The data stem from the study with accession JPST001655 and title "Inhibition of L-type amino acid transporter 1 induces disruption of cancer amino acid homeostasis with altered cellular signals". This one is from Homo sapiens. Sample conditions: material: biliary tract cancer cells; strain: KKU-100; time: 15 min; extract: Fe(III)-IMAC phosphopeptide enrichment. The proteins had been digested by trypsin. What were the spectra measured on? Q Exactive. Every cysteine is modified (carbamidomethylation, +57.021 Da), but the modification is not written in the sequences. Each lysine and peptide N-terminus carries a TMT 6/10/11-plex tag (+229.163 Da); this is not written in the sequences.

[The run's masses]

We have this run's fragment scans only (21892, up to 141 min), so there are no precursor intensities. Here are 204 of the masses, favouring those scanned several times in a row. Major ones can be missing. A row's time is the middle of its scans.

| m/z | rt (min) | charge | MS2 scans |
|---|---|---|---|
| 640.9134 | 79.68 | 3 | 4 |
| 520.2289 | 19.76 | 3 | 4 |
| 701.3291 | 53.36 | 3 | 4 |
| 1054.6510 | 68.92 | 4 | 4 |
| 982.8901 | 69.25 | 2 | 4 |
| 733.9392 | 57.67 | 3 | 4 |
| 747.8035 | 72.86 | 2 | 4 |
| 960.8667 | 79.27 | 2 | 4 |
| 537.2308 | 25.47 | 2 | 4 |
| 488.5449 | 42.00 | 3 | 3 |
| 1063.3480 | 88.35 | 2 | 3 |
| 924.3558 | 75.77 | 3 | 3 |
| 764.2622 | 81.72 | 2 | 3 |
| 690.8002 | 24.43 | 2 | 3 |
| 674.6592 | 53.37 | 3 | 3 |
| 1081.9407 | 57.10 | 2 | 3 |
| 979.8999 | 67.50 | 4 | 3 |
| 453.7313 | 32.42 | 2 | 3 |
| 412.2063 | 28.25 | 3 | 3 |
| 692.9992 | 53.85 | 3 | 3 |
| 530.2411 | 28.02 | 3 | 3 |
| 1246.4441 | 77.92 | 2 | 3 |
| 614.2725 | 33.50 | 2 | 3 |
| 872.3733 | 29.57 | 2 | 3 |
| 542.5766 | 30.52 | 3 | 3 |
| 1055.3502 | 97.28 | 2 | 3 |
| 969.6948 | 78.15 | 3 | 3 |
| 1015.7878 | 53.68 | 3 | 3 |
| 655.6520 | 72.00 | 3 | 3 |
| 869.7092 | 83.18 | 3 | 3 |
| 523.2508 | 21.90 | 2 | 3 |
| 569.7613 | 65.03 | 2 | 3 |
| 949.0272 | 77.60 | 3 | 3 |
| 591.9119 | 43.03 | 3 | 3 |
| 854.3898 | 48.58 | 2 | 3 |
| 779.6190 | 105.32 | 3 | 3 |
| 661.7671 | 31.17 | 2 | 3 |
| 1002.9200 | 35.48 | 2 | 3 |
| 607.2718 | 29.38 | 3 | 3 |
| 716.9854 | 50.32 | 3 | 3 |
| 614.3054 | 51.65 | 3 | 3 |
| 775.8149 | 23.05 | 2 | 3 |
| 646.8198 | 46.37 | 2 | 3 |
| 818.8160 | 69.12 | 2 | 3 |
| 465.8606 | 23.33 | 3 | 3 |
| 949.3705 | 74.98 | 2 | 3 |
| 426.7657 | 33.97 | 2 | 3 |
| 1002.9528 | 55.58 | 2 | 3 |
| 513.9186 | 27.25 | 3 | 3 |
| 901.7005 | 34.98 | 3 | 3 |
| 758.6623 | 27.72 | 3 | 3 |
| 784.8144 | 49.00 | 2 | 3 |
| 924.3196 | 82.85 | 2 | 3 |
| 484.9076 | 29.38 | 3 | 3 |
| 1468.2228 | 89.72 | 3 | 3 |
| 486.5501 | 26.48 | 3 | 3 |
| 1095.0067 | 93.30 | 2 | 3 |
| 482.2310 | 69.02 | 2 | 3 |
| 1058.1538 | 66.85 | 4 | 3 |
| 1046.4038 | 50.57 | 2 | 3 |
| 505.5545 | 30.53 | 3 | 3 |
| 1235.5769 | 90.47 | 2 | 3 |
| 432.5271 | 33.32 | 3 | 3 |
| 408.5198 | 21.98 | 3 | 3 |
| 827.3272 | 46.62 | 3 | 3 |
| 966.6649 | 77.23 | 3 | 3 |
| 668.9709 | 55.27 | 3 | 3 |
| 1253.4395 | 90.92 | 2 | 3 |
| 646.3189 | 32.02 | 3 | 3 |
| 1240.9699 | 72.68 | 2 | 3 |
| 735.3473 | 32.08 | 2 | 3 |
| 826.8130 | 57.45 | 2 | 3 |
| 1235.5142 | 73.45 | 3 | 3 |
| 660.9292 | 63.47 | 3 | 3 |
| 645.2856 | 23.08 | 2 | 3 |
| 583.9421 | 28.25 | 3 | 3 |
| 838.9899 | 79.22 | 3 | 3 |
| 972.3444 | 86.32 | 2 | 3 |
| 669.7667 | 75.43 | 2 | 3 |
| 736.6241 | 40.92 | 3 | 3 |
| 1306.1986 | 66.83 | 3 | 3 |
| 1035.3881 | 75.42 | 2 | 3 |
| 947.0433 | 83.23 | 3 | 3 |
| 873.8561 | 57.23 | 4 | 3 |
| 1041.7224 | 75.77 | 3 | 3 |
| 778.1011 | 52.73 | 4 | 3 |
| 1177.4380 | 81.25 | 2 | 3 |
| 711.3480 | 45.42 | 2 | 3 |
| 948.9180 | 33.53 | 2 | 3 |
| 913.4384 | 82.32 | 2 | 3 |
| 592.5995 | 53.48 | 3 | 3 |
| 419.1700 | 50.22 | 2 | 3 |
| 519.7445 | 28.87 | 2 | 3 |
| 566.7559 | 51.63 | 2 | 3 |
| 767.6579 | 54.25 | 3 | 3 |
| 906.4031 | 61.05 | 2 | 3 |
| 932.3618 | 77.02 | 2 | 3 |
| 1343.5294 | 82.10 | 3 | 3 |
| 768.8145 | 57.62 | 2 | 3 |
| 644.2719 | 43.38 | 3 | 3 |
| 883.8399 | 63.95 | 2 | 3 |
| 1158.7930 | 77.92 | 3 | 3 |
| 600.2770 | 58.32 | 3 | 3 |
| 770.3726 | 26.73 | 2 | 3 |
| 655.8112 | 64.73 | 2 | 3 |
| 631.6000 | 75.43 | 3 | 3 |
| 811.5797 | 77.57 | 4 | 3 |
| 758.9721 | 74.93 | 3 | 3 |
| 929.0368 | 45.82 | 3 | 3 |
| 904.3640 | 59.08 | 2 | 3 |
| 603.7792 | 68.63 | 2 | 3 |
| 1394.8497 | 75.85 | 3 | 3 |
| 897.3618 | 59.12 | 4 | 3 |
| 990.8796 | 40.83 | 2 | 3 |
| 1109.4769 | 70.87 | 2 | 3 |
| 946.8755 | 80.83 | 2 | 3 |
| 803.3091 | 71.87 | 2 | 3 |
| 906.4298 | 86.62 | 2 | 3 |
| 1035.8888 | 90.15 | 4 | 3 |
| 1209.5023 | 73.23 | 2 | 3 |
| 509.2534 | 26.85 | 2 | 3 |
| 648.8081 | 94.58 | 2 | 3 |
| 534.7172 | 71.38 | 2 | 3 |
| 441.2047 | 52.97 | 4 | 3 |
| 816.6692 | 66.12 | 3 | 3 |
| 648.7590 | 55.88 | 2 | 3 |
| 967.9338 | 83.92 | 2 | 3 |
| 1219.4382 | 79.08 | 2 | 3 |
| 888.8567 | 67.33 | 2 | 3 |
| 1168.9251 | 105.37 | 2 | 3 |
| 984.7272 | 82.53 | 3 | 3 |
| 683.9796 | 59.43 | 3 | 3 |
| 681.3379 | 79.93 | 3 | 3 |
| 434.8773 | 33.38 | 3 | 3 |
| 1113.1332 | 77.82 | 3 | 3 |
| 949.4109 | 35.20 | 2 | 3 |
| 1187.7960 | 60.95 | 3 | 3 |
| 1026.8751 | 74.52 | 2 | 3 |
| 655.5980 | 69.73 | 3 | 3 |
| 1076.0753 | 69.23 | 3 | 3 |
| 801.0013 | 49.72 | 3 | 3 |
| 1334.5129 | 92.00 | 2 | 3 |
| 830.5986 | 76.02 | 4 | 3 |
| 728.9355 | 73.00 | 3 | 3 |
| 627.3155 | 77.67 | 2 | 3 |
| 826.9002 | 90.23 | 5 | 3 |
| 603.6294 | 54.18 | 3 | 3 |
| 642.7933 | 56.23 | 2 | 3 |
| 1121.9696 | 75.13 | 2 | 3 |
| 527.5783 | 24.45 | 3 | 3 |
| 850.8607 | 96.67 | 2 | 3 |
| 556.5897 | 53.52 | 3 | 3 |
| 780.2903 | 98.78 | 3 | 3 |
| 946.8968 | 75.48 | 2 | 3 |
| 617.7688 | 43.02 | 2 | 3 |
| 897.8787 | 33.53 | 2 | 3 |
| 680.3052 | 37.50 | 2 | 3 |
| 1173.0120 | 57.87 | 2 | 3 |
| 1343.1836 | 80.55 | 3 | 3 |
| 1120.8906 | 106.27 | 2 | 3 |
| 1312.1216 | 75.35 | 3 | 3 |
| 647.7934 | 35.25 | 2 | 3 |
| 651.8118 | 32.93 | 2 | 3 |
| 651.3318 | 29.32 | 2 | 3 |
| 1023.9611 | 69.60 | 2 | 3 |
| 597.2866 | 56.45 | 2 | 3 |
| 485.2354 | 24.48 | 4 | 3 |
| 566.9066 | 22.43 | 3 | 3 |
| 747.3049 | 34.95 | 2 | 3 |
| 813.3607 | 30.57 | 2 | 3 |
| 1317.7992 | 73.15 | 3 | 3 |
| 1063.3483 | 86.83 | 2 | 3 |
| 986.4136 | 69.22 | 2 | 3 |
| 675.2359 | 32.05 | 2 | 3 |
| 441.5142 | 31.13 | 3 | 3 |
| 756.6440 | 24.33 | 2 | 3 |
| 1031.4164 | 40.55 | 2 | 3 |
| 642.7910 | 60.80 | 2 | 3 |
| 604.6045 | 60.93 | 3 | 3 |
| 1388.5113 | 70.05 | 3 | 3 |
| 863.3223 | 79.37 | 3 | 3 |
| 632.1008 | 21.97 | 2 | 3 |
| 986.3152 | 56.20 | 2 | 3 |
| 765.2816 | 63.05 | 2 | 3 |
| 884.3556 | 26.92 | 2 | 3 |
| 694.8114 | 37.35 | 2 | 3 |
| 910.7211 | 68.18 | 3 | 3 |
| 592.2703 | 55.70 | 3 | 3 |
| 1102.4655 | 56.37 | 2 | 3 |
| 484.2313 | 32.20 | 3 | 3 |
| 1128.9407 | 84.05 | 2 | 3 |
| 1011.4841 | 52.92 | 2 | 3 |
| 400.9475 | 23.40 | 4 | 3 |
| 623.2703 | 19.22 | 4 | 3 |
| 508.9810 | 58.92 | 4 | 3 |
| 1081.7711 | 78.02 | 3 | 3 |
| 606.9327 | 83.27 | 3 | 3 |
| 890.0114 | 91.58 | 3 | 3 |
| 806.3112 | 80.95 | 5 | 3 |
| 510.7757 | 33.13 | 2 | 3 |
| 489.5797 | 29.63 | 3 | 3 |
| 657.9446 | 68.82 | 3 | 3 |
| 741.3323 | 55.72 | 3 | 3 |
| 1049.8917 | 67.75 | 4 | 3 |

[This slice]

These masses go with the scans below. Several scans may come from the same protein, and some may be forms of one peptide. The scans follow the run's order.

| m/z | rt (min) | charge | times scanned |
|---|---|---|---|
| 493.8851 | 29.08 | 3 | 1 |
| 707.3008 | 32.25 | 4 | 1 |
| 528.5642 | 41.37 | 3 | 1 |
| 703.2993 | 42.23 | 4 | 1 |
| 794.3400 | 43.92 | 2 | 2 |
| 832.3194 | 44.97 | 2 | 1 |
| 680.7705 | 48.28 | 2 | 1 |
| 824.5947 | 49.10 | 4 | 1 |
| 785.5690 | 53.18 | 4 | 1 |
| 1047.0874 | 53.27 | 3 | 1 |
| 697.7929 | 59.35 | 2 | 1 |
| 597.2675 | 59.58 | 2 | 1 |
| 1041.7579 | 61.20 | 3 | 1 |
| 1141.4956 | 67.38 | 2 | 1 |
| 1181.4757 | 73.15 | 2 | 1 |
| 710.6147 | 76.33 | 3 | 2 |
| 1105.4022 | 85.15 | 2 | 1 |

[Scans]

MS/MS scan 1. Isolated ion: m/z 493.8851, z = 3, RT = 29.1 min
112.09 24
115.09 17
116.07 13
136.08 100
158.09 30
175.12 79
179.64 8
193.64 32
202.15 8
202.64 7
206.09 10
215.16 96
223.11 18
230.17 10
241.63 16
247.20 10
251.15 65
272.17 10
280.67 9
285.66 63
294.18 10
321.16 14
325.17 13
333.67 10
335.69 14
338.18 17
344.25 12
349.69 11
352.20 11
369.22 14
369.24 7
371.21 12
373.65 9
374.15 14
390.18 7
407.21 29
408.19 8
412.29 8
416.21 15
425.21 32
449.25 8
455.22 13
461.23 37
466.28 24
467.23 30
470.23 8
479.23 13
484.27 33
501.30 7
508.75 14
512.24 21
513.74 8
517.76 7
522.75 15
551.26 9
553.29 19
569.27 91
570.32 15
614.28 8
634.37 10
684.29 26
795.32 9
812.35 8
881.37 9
Top hit: RDS[Phospho]QDGSSYR
Confidence: very high, 99%
Alternative assignments: none
From: LIM and SH3 domain protein 1 (LASP1, Q14847)
Labelled peaks: 175.12 y1, 338.18 y2, 425.21 y3, 512.24 y4, 569.27 y5, 684.29 y6, 812.35 y7, 193.64 b1(2+), 501.30 b2, 251.15 b2(2+), 158.09 y1-NH3, 321.16 y2-NH3, 407.21 y3-H2O, 408.19 y3-NH3, 551.26 y5-H2O, 795.32 y7-NH3, 881.37 y8-H3PO4, 484.27 b2-NH3, 570.32 b3-H3PO4, 285.66 b3-H3PO4(2+), 349.69 b4-H3PO4(2+), 479.23 b7-H3PO4(2+), 522.75 b8-H3PO4(2+), 461.23 precursor-H3PO4(3+), 112.09 imm R-NH3, 136.08 imm Y, 230.17 whole tag

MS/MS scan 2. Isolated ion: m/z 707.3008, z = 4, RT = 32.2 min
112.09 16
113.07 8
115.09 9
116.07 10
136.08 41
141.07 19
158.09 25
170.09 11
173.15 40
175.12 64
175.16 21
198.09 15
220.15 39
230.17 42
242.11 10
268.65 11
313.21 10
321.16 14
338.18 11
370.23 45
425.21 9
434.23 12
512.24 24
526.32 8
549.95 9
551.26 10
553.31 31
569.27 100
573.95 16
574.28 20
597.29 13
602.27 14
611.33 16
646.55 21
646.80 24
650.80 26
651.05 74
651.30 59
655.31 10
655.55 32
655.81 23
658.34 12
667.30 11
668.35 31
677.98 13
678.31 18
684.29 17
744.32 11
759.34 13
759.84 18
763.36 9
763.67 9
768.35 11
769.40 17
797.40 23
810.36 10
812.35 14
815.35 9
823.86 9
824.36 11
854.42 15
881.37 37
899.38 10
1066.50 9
Against scan 1, the neutral mass is about 1346.54 Da heavier. The peaks in common include that scan's y1, y2, y3, y5, y6 and y7.
Top hit: M[Oxidation]GPS[Phospho]GGEGM[Oxidation]EPERRDSQDGSSYR
Confidence: high, 90%
Alternative assignments: none
From: LIM and SH3 domain protein 1 (LASP1, Q14847)
Labelled peaks: 175.12 y1, 338.18 y2, 425.21 y3, 569.27 y5, 684.29 y6, 812.35 y7, 899.38 y8, 434.23 b2, 158.09 y1-NH3, 321.16 y2-NH3, 551.26 y5-H2O, 881.37 y8-H2O, 768.35 y13-NH3(2+), 370.23 b2-CH4SO, 112.09 imm R-NH3, 136.08 imm Y, 230.17 whole tag

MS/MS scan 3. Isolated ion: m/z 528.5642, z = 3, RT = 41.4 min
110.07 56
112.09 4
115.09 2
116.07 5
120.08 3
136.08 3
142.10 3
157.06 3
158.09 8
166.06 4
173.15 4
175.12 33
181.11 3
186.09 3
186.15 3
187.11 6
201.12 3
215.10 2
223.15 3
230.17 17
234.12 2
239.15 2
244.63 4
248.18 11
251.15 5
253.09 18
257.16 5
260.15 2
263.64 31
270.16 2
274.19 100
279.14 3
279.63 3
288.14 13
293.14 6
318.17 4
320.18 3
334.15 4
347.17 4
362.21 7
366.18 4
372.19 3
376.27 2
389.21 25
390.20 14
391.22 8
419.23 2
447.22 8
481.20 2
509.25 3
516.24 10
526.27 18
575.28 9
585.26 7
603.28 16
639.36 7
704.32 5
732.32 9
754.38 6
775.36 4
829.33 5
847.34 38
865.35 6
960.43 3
Top hit: CGS[Phospho]SEDLHDVR
Confidence: moderate, 75%
Alternative assignments: CGSS[Phospho]EDLHDVR - very low, 20%
From: a variant or close relative of Hepatoma-derived growth factor-related protein 2 (HDGFL2, Q7Z4V5)
Labelled peaks (top candidate): 175.12 y1, 274.19 y2, 389.21 y3, 526.27 y4, 263.64 y4(2+), 639.36 y5, 320.18 y5(2+), 754.38 y6, 390.20 b1, 447.22 b2, 158.09 y1-NH3, 257.16 y2-NH3, 372.19 y3-NH3, 509.25 y4-NH3, 516.24 b3-H3PO4, 603.28 b4-H3PO4, 732.32 b5-H3PO4, 847.34 b6-H3PO4, 960.43 b7-H3PO4, 362.21 a1, 419.23 a2, 187.11 int. DV-CO, 215.10 int. DV, 223.15 int. LH-CO, 251.15 int. LH, 253.09 int. HD, 366.18 int. DLH, 481.20 int. DLHD, 110.07 imm H, 112.09 imm R-NH3, 230.17 whole tag

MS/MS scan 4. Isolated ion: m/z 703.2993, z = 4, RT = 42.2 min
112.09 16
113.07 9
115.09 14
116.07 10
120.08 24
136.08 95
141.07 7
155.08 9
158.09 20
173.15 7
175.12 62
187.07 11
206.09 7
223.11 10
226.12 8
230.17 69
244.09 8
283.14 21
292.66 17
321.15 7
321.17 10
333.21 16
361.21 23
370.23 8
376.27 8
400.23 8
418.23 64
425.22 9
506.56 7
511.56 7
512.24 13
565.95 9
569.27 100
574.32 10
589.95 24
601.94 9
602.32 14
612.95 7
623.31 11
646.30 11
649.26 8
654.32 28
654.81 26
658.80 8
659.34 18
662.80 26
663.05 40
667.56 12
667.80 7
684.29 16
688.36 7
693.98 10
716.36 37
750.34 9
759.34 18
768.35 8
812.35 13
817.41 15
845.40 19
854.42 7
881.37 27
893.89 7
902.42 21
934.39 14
Relative to scan 2, the neutral mass is about 16.01 Da lighter. Recurring here: that scan's y1, y3, y5, y6 and y7. Shifted by that mass: scan 2's b2 to 418.23.
Top hit: MGPSGGEGM[Oxidation]EPERRDS[Phospho]QDGSSYR
Confidence: very high, 99%
Alternative assignments: none
From: LIM and SH3 domain protein 1 (LASP1, Q14847)
Labelled peaks: 175.12 y1, 425.22 y3, 569.27 y5, 684.29 y6, 812.35 y7, 361.21 b1, 418.23 b2, 602.32 b4, 659.34 b5, 716.36 b6, 845.40 b7, 902.42 b8, 158.09 y1-NH3, 321.15 y2-NH3, 654.81 y11-H3PO4(2+), 333.21 a1, 574.32 a4, 688.36 a6, 817.41 a7, 155.08 int. GP, 187.07 int. GE, 244.09 int. QD, 112.09 imm R-NH3, 136.08 imm Y, 230.17 whole tag

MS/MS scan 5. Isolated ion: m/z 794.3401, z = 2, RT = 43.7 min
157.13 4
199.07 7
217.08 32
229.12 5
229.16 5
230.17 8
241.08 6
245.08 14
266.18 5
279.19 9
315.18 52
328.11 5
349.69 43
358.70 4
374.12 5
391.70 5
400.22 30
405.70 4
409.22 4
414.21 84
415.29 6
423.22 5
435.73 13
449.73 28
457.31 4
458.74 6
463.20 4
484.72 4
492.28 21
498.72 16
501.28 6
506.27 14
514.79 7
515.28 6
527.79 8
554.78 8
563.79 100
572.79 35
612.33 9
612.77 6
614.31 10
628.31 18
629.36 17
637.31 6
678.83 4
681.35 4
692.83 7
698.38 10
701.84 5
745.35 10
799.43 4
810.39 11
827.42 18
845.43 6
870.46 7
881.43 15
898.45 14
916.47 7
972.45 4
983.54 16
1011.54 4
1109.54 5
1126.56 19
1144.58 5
Top hit: ARGDS[Phospho]EALDEES
Confidence: very high, 99%
Alternative assignments: none
From: Hepatoma-derived growth factor-related protein 2 (HDGFL2, Q7Z4V5)
Labelled peaks: 457.31 b2, 629.36 b4, 463.20 b6(2+), 498.72 b7(2+), 612.77 b9(2+), 217.08 y2-H2O, 612.33 b4-NH3, 698.38 b5-H3PO4, 827.42 b6-H3PO4, 414.21 b6-H3PO4(2+), 898.45 b7-H3PO4, 449.73 b7-H3PO4(2+), 1011.54 b8-H3PO4, 506.27 b8-H3PO4(2+), 1126.56 b9-H3PO4, 563.79 b9-H3PO4(2+), 628.31 b10-H3PO4(2+), 692.83 b11-H3PO4(2+), 745.35 precursor-H3PO4(2+), 229.12 int. LD, 245.08 int. DE, 374.12 int. DEE, 230.17 whole tag

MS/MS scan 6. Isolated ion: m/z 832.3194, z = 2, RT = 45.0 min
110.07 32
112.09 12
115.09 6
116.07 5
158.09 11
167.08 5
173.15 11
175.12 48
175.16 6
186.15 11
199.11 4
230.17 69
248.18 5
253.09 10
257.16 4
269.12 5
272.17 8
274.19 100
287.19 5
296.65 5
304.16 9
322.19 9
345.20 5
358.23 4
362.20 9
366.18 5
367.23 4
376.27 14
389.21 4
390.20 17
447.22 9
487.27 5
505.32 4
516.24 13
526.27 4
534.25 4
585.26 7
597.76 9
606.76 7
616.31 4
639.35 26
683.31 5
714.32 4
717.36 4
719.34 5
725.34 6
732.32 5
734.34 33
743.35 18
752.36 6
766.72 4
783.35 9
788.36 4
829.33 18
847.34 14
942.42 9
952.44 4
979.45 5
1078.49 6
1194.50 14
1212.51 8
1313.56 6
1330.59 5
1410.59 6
Top hit: CGS[Phospho]S[Phospho]EDLHDVR
Confidence: very high, 99%
Alternative assignments: none
From: a variant or close relative of Hepatoma-derived growth factor-related protein 2 (HDGFL2, Q7Z4V5)
Labelled peaks: 175.12 y1, 274.19 y2, 389.21 y3, 526.27 y4, 639.35 y5, 390.20 b1, 447.22 b2, 158.09 y1-NH3, 257.16 y2-NH3, 952.44 y8-H3PO4, 516.24 b3-H3PO4, 362.20 a1, 366.18 int. DLH, 110.07 imm H, 112.09 imm R-NH3, 230.17 whole tag

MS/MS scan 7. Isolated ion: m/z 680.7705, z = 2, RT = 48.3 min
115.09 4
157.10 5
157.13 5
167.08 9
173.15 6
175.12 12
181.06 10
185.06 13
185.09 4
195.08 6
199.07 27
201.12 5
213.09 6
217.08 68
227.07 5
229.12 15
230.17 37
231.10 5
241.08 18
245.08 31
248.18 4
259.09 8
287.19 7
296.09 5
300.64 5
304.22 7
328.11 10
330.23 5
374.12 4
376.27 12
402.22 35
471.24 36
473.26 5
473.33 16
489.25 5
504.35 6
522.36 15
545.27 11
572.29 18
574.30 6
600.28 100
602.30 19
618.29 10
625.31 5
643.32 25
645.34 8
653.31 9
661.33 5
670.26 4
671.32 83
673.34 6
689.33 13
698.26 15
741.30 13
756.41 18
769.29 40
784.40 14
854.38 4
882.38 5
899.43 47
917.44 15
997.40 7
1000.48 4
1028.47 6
Top hit: GDS[Phospho]EALDEES
Confidence: very high, 99%
Alternative assignments: none
From: Hepatoma-derived growth factor-related protein 2 (HDGFL2, Q7Z4V5)
Labelled peaks: 287.19 b1, 402.22 b2, 698.26 b4, 769.29 b5, 882.38 b6, 997.40 b7, 217.08 y2-H2O, 471.24 b3-H3PO4, 600.28 b4-H3PO4, 671.32 b5-H3PO4, 784.40 b6-H3PO4, 899.43 b7-H3PO4, 1028.47 b8-H3PO4, 670.26 a4, 741.30 a5, 854.38 a6, 201.12 int. LD-CO, 227.07 int. DE-H2O, 229.12 int. LD, 231.10 int. EE-CO, 241.08 int. EE-H2O, 245.08 int. DE, 259.09 int. EE, 374.12 int. DEE, 230.17 whole tag

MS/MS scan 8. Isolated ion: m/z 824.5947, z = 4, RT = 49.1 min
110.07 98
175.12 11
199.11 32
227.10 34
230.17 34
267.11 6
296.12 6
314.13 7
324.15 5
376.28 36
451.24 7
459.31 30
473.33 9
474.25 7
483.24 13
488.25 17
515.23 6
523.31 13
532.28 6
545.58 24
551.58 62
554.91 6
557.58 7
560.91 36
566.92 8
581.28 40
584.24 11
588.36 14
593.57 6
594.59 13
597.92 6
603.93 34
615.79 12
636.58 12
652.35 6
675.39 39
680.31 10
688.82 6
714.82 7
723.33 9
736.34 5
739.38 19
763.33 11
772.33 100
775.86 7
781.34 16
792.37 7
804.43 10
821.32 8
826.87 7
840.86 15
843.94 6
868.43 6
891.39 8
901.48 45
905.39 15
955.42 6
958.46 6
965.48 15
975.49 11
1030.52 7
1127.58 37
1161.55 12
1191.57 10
Top hit: RCQTAEADS[Phospho]ES[Phospho]DHEVPEPESEM[Oxidation]K
Confidence: very high, 99%
Alternative assignments: none
From: Condensin complex subunit 3 (NCAPG, Q9BPX3)
Labelled peaks: 376.28 y1, 523.31 y2, 652.35 y3, 739.38 y4, 868.43 y5, 965.48 y6, 483.24 y6(2+), 1191.57 y8, 975.49 b6, 488.25 b6(2+), 1161.55 b8, 581.28 b8(2+), 459.31 y2-CH4SO, 588.36 y3-CH4SO, 675.39 y4-CH4SO, 804.43 y5-CH4SO, 901.48 y6-CH4SO, 451.24 y6-CH4SO(2+), 1127.58 y8-CH4SO, 958.46 b6-NH3, 615.79 b9-H3PO4(2+), 680.31 b10-H3PO4(2+), 821.32 b12-H3PO4(2+), 296.12 int. PES-H2O, 314.13 int. PES, 324.15 int. PEP, 110.07 imm H, 230.17 whole tag

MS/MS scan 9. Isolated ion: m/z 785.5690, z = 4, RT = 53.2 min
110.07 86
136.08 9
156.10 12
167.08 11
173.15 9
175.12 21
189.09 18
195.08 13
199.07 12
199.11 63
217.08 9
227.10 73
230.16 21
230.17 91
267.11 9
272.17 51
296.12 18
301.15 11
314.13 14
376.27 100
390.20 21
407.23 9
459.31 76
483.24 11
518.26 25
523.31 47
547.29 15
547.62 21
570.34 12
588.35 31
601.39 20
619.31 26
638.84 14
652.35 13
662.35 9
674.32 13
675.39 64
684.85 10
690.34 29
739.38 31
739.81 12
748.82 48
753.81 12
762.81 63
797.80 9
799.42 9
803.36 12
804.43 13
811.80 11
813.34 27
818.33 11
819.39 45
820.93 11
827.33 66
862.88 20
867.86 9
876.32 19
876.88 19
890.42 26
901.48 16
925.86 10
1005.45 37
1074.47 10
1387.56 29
Against scan 8, this peptide measures about 156.10 Da lighter. Recurring here: that scan's y1, y2, y3, y4 and y6(2+). Moved by the same mass: scan 8's b6 to 819.39 (b5 here), b8 to 1005.45 (b7 here).
Top hit: CQTAEADS[Phospho]ES[Phospho]DHEVPEPESEM[Oxidation]K
Confidence: very high, 99%
Alternative assignments: none
From: Condensin complex subunit 3 (NCAPG, Q9BPX3)
Labelled peaks: 376.27 y1, 523.31 y2, 652.35 y3, 739.38 y4, 483.24 y6(2+), 390.20 b1, 518.26 b2, 619.31 b3, 690.34 b4, 819.39 b5, 890.42 b6, 1005.45 b7, 459.31 y2-CH4SO, 588.35 y3-CH4SO, 675.39 y4-CH4SO, 804.43 y5-CH4SO, 901.48 y6-CH4SO, 1074.47 b8-H3PO4, 811.80 b12-H3PO4(2+), 876.32 b13-H3PO4(2+), 925.86 b14-H3PO4(2+), 662.35 a4, 296.12 int. PES-H2O, 301.15 int. QTA, 314.13 int. PES, 110.07 imm H, 230.17 whole tag

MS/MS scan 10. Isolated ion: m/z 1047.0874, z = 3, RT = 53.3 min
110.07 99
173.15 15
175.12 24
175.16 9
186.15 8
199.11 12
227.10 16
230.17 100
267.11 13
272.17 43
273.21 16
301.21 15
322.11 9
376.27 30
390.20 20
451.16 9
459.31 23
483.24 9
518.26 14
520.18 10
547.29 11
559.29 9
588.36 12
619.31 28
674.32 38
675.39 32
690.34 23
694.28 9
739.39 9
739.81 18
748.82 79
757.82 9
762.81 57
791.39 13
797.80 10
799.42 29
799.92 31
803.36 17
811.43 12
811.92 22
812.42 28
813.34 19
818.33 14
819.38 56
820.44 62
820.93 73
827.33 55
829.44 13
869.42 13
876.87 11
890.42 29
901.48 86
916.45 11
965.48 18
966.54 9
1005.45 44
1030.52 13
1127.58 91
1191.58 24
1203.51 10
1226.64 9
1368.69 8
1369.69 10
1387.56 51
The same neutral mass as scan 9, in a different charge state and at about the same time. Recurring here: that scan's b3, b4, b5, b6, b7, y1, y4 and y6(2+).
Top hit: CQTAEADS[Phospho]ES[Phospho]DHEVPEPESEM[Oxidation]K
Confidence: very high, 99%
Alternative assignments: none
From: Condensin complex subunit 3 (NCAPG, Q9BPX3)
Labelled peaks: 376.27 y1, 739.39 y4, 965.48 y6, 483.24 y6(2+), 1191.58 y8, 390.20 b1, 518.26 b2, 619.31 b3, 690.34 b4, 819.38 b5, 890.42 b6, 1005.45 b7, 459.31 y2-CH4SO, 588.36 y3-CH4SO, 675.39 y4-CH4SO, 901.48 y6-CH4SO, 1030.52 y7-CH4SO, 1127.58 y8-CH4SO, 1226.64 y9-CH4SO, 1203.51 b9-H3PO4, 791.39 a5, 110.07 imm H, 230.17 whole tag

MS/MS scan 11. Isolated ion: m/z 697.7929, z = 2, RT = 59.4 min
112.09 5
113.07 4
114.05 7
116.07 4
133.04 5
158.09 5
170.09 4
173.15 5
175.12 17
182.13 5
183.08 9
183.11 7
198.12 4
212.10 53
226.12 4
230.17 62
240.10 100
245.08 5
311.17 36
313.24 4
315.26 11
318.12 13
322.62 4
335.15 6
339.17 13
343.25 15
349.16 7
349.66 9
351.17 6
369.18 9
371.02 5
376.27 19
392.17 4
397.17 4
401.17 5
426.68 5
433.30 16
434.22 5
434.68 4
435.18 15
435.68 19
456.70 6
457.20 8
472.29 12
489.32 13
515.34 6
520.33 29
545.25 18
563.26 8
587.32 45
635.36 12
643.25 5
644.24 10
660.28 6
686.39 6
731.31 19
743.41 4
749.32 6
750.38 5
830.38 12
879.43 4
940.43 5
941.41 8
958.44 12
Top hit: unassigned

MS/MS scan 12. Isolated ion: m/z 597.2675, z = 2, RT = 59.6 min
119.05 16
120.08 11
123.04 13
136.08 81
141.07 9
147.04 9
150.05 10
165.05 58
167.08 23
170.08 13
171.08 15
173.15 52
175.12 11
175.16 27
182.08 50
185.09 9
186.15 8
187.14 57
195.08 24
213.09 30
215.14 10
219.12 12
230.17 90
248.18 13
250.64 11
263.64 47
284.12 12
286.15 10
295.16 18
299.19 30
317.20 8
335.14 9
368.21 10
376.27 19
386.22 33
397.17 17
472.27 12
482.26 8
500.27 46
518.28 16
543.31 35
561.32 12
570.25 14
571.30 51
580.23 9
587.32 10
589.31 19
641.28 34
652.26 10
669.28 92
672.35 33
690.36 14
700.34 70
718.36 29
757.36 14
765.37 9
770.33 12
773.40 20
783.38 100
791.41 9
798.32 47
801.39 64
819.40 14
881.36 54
Top hit: S[Phospho]SNAETLY
Confidence: moderate, 70%
Alternative assignments: SS[Phospho]NAETLY - very low, 30%
From: Proteasome activator complex subunit 3 (PSME3, P61289)
Labelled peaks (top candidate): 182.08 y1, 295.16 y2, 397.17 b1, 669.28 b4, 798.32 b5, 386.22 b2-H3PO4, 500.27 b3-H3PO4, 580.23 b3-H2O, 571.30 b4-H3PO4, 652.26 b4-NH3, 700.34 b5-H3PO4, 801.39 b6-H3PO4, 881.36 b6-H2O, 570.25 a3, 641.28 a4, 770.33 a5, 136.08 imm Y, 230.17 whole tag

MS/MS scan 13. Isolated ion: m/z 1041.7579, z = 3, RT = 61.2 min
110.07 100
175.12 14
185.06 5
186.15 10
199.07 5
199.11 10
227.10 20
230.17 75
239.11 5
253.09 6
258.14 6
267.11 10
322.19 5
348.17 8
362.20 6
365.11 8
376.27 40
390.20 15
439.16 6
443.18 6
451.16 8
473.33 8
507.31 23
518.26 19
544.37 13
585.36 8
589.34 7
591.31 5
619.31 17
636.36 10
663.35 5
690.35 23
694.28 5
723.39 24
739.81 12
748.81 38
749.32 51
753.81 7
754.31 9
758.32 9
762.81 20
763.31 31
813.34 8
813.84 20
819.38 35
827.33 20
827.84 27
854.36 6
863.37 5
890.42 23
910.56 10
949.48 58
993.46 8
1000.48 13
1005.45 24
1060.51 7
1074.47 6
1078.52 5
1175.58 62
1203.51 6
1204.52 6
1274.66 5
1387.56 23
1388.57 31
Compared with scan 10, this peptide measures about 15.99 Da lighter. Recurring here: scan 10's b1, b2, b3, b4, b5, b6, b7 and y1. Moved by the same mass: that scan's y4 to 723.39, y6 to 949.48, y8 to 1175.58.
Top hit: CQTAEADS[Phospho]ES[Phospho]DHEVPEPESEMK
Confidence: very high, 99%
Alternative assignments: none
From: Condensin complex subunit 3 (NCAPG, Q9BPX3)
Labelled peaks: 376.27 y1, 507.31 y2, 636.36 y3, 723.39 y4, 949.48 y6, 1078.52 y7, 1175.58 y8, 1274.66 y9, 390.20 b1, 518.26 b2, 619.31 b3, 690.35 b4, 819.38 b5, 890.42 b6, 1005.45 b7, 1060.51 y7-H2O, 1074.47 b8-H3PO4, 1203.51 b9-H3PO4, 591.31 a3, 199.11 int. PE-CO, 227.10 int. PE, 239.11 int. HE-CO, 253.09 int. DH, 267.11 int. HE, 443.18 int. EPES, 110.07 imm H, 230.17 whole tag, 1204.52 b9-H3PO4 isotope

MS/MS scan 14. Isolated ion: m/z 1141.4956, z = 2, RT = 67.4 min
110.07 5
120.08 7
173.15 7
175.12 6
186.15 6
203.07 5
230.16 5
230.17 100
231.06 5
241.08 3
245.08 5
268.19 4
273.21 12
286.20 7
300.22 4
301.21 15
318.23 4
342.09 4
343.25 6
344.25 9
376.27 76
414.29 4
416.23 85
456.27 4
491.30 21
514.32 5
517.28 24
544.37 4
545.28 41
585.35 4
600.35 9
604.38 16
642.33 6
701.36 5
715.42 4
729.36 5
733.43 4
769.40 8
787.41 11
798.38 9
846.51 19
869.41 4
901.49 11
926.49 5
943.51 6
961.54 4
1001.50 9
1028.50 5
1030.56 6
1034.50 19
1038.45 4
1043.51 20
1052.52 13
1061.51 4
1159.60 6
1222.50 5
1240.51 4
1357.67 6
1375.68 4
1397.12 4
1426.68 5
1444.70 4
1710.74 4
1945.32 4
Top hit: ADEPSS[Phospho]EES[Phospho]DLEIDK
Confidence: high, 85%
Alternative assignments: ADEPS[Phospho]SEES[Phospho]DLEIDK - very low, 15%
From: Putative protein FAM10A4 (ST13P4, Q8IZP2) (or a close relative)
Labelled peaks (top candidate): 376.27 y1, 491.30 y2, 604.38 y3, 733.43 y4, 846.51 y5, 961.54 y6, 301.21 b1, 416.23 b2, 545.28 b3, 642.33 b4, 729.36 b5, 715.42 y4-H2O, 1030.56 y7-H3PO4, 1159.60 y8-H3PO4, 798.38 b6-H3PO4, 273.21 a1, 517.28 a3, 701.36 a5, 245.08 int. DE, 230.17 whole tag

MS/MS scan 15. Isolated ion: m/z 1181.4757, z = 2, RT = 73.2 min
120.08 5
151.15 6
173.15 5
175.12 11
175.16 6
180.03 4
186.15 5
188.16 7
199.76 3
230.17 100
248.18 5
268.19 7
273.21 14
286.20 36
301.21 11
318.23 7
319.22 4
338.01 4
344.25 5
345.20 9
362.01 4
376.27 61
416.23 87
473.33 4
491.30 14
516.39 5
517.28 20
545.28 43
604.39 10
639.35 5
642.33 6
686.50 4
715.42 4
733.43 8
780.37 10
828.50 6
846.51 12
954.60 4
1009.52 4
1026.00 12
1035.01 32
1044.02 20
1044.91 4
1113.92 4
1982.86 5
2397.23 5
Compared with scan 14, this peptide measures about 79.96 Da heavier. Shared peaks include that scan's b2, b3, b4, y1, y2, y3, y4 and y5.
Top hit: ADEPS[Phospho]S[Phospho]EES[Phospho]DLEIDK
Confidence: high, 95%
Alternative assignments: none
From: Putative protein FAM10A4 (ST13P4, Q8IZP2) (or a close relative)
Labelled peaks: 376.27 y1, 491.30 y2, 604.39 y3, 733.43 y4, 846.51 y5, 301.21 b1, 416.23 b2, 545.28 b3, 642.33 b4, 715.42 y4-H2O, 828.50 y5-H2O, 273.21 a1, 517.28 a3, 230.17 whole tag

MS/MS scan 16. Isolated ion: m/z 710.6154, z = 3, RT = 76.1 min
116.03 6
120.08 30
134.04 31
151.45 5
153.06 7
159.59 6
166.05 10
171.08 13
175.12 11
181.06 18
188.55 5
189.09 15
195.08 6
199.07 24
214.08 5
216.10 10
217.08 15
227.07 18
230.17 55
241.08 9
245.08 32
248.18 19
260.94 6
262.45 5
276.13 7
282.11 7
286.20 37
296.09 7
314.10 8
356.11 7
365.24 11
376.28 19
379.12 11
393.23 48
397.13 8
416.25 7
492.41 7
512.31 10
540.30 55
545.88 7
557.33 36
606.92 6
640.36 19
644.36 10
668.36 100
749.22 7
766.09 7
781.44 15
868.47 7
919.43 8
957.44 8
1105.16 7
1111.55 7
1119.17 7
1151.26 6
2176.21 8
Top hit: YFQISQDEDES[Phospho]ESED
Confidence: low, 60%
Alternative assignments: YFQISQDEDESES[Phospho]ED - very low, 35%
From: Ribosomal protein eL22-like (RPL22L1, Q6P5R6)
Labelled peaks (top candidate): 134.04 y1, 393.23 b1, 540.30 b2, 668.36 b3, 781.44 b4, 868.47 b5, 116.03 y1-H2O, 245.08 y2-H2O, 365.24 a1, 512.31 a2, 640.36 a3, 189.09 int. ES-CO, 199.07 int. ES-H2O, 216.10 int. SQ, 217.08 int. ES, 276.13 int. FQ, 120.08 imm F, 230.17 whole tag

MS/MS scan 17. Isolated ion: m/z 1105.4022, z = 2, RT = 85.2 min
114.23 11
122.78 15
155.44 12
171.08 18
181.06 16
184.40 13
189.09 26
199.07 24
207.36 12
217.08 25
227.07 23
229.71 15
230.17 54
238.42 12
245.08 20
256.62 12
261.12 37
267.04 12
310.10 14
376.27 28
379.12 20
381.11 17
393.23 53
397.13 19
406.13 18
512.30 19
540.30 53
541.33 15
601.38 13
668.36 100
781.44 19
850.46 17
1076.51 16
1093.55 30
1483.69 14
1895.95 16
Top hit: YFQIS[Phospho]QDEDESES[Phospho]ED
Confidence: low, 50%
Alternative assignments: YFQIS[Phospho]QDEDES[Phospho]ESED - low, 50%
From: Ribosomal protein eL22-like (RPL22L1, Q6P5R6)
Labelled peaks (top candidate): 393.23 b1, 540.30 b2, 668.36 b3, 781.44 b4, 1076.51 b6, 245.08 y2-H2O, 850.46 b5-H3PO4, 1093.55 b7-H3PO4, 512.30 a2, 230.17 whole tag

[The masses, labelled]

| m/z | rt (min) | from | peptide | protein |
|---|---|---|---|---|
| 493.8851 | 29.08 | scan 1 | RDS[Phospho]QDGSSYR | LASP1 |
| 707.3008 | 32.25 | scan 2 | M[Oxidation]GPS[Phospho]GGEGM[Oxidation]EPERRDSQDGSSYR | LASP1 |
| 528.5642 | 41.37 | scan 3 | CGS[Phospho]SEDLHDVR (site uncertain) | a variant or close relative of HDGFL2 |
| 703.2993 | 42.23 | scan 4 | MGPSGGEGM[Oxidation]EPERRDS[Phospho]QDGSSYR | LASP1 |
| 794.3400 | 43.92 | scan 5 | ARGDS[Phospho]EALDEES | HDGFL2 |
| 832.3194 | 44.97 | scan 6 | CGS[Phospho]S[Phospho]EDLHDVR | a variant or close relative of HDGFL2 |
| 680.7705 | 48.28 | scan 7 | GDS[Phospho]EALDEES | HDGFL2 |
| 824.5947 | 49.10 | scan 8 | RCQTAEADS[Phospho]ES[Phospho]DHEVPEPESEM[Oxidation]K | NCAPG |
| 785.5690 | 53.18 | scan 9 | CQTAEADS[Phospho]ES[Phospho]DHEVPEPESEM[Oxidation]K | NCAPG |
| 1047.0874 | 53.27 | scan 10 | CQTAEADS[Phospho]ES[Phospho]DHEVPEPESEM[Oxidation]K | NCAPG |
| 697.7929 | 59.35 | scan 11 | unknown | - |
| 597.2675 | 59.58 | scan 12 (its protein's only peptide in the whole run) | S[Phospho]SNAETLY (site uncertain) | PSME3 (rests on one peptide) |
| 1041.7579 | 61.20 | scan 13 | CQTAEADS[Phospho]ES[Phospho]DHEVPEPESEMK | NCAPG |
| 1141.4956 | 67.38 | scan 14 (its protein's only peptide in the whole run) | ADEPSS[Phospho]EES[Phospho]DLEIDK (site uncertain) | ST13P4 (or a close relative) (rests on one peptide) |
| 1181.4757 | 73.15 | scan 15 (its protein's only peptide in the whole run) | ADEPS[Phospho]S[Phospho]EES[Phospho]DLEIDK | ST13P4 (or a close relative) (rests on one peptide) |
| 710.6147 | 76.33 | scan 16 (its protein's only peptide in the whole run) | YFQISQDEDES[Phospho]ESED (site uncertain) | RPL22L1 (rests on one peptide) |
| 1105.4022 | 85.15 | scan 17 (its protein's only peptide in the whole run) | YFQIS[Phospho]QDEDESES[Phospho]ED (site uncertain) | RPL22L1 (rests on one peptide) |

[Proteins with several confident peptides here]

- Scans 1, 2 and 4: 2 peptides of LIM and SH3 domain protein 1 (LASP1, Q14847). These scans cover residues 131-153 of its 261 residues.
- Scans 3, 5, 6 and 7: 3 peptides of Hepatoma-derived growth factor-related protein 2 (HDGFL2, Q7Z4V5) or of its close relatives.
- Scans 8, 9, 10 and 13: 2 peptides of Condensin complex subunit 3 (NCAPG, Q9BPX3). These scans cover residues 965-987 of its 1015 residues.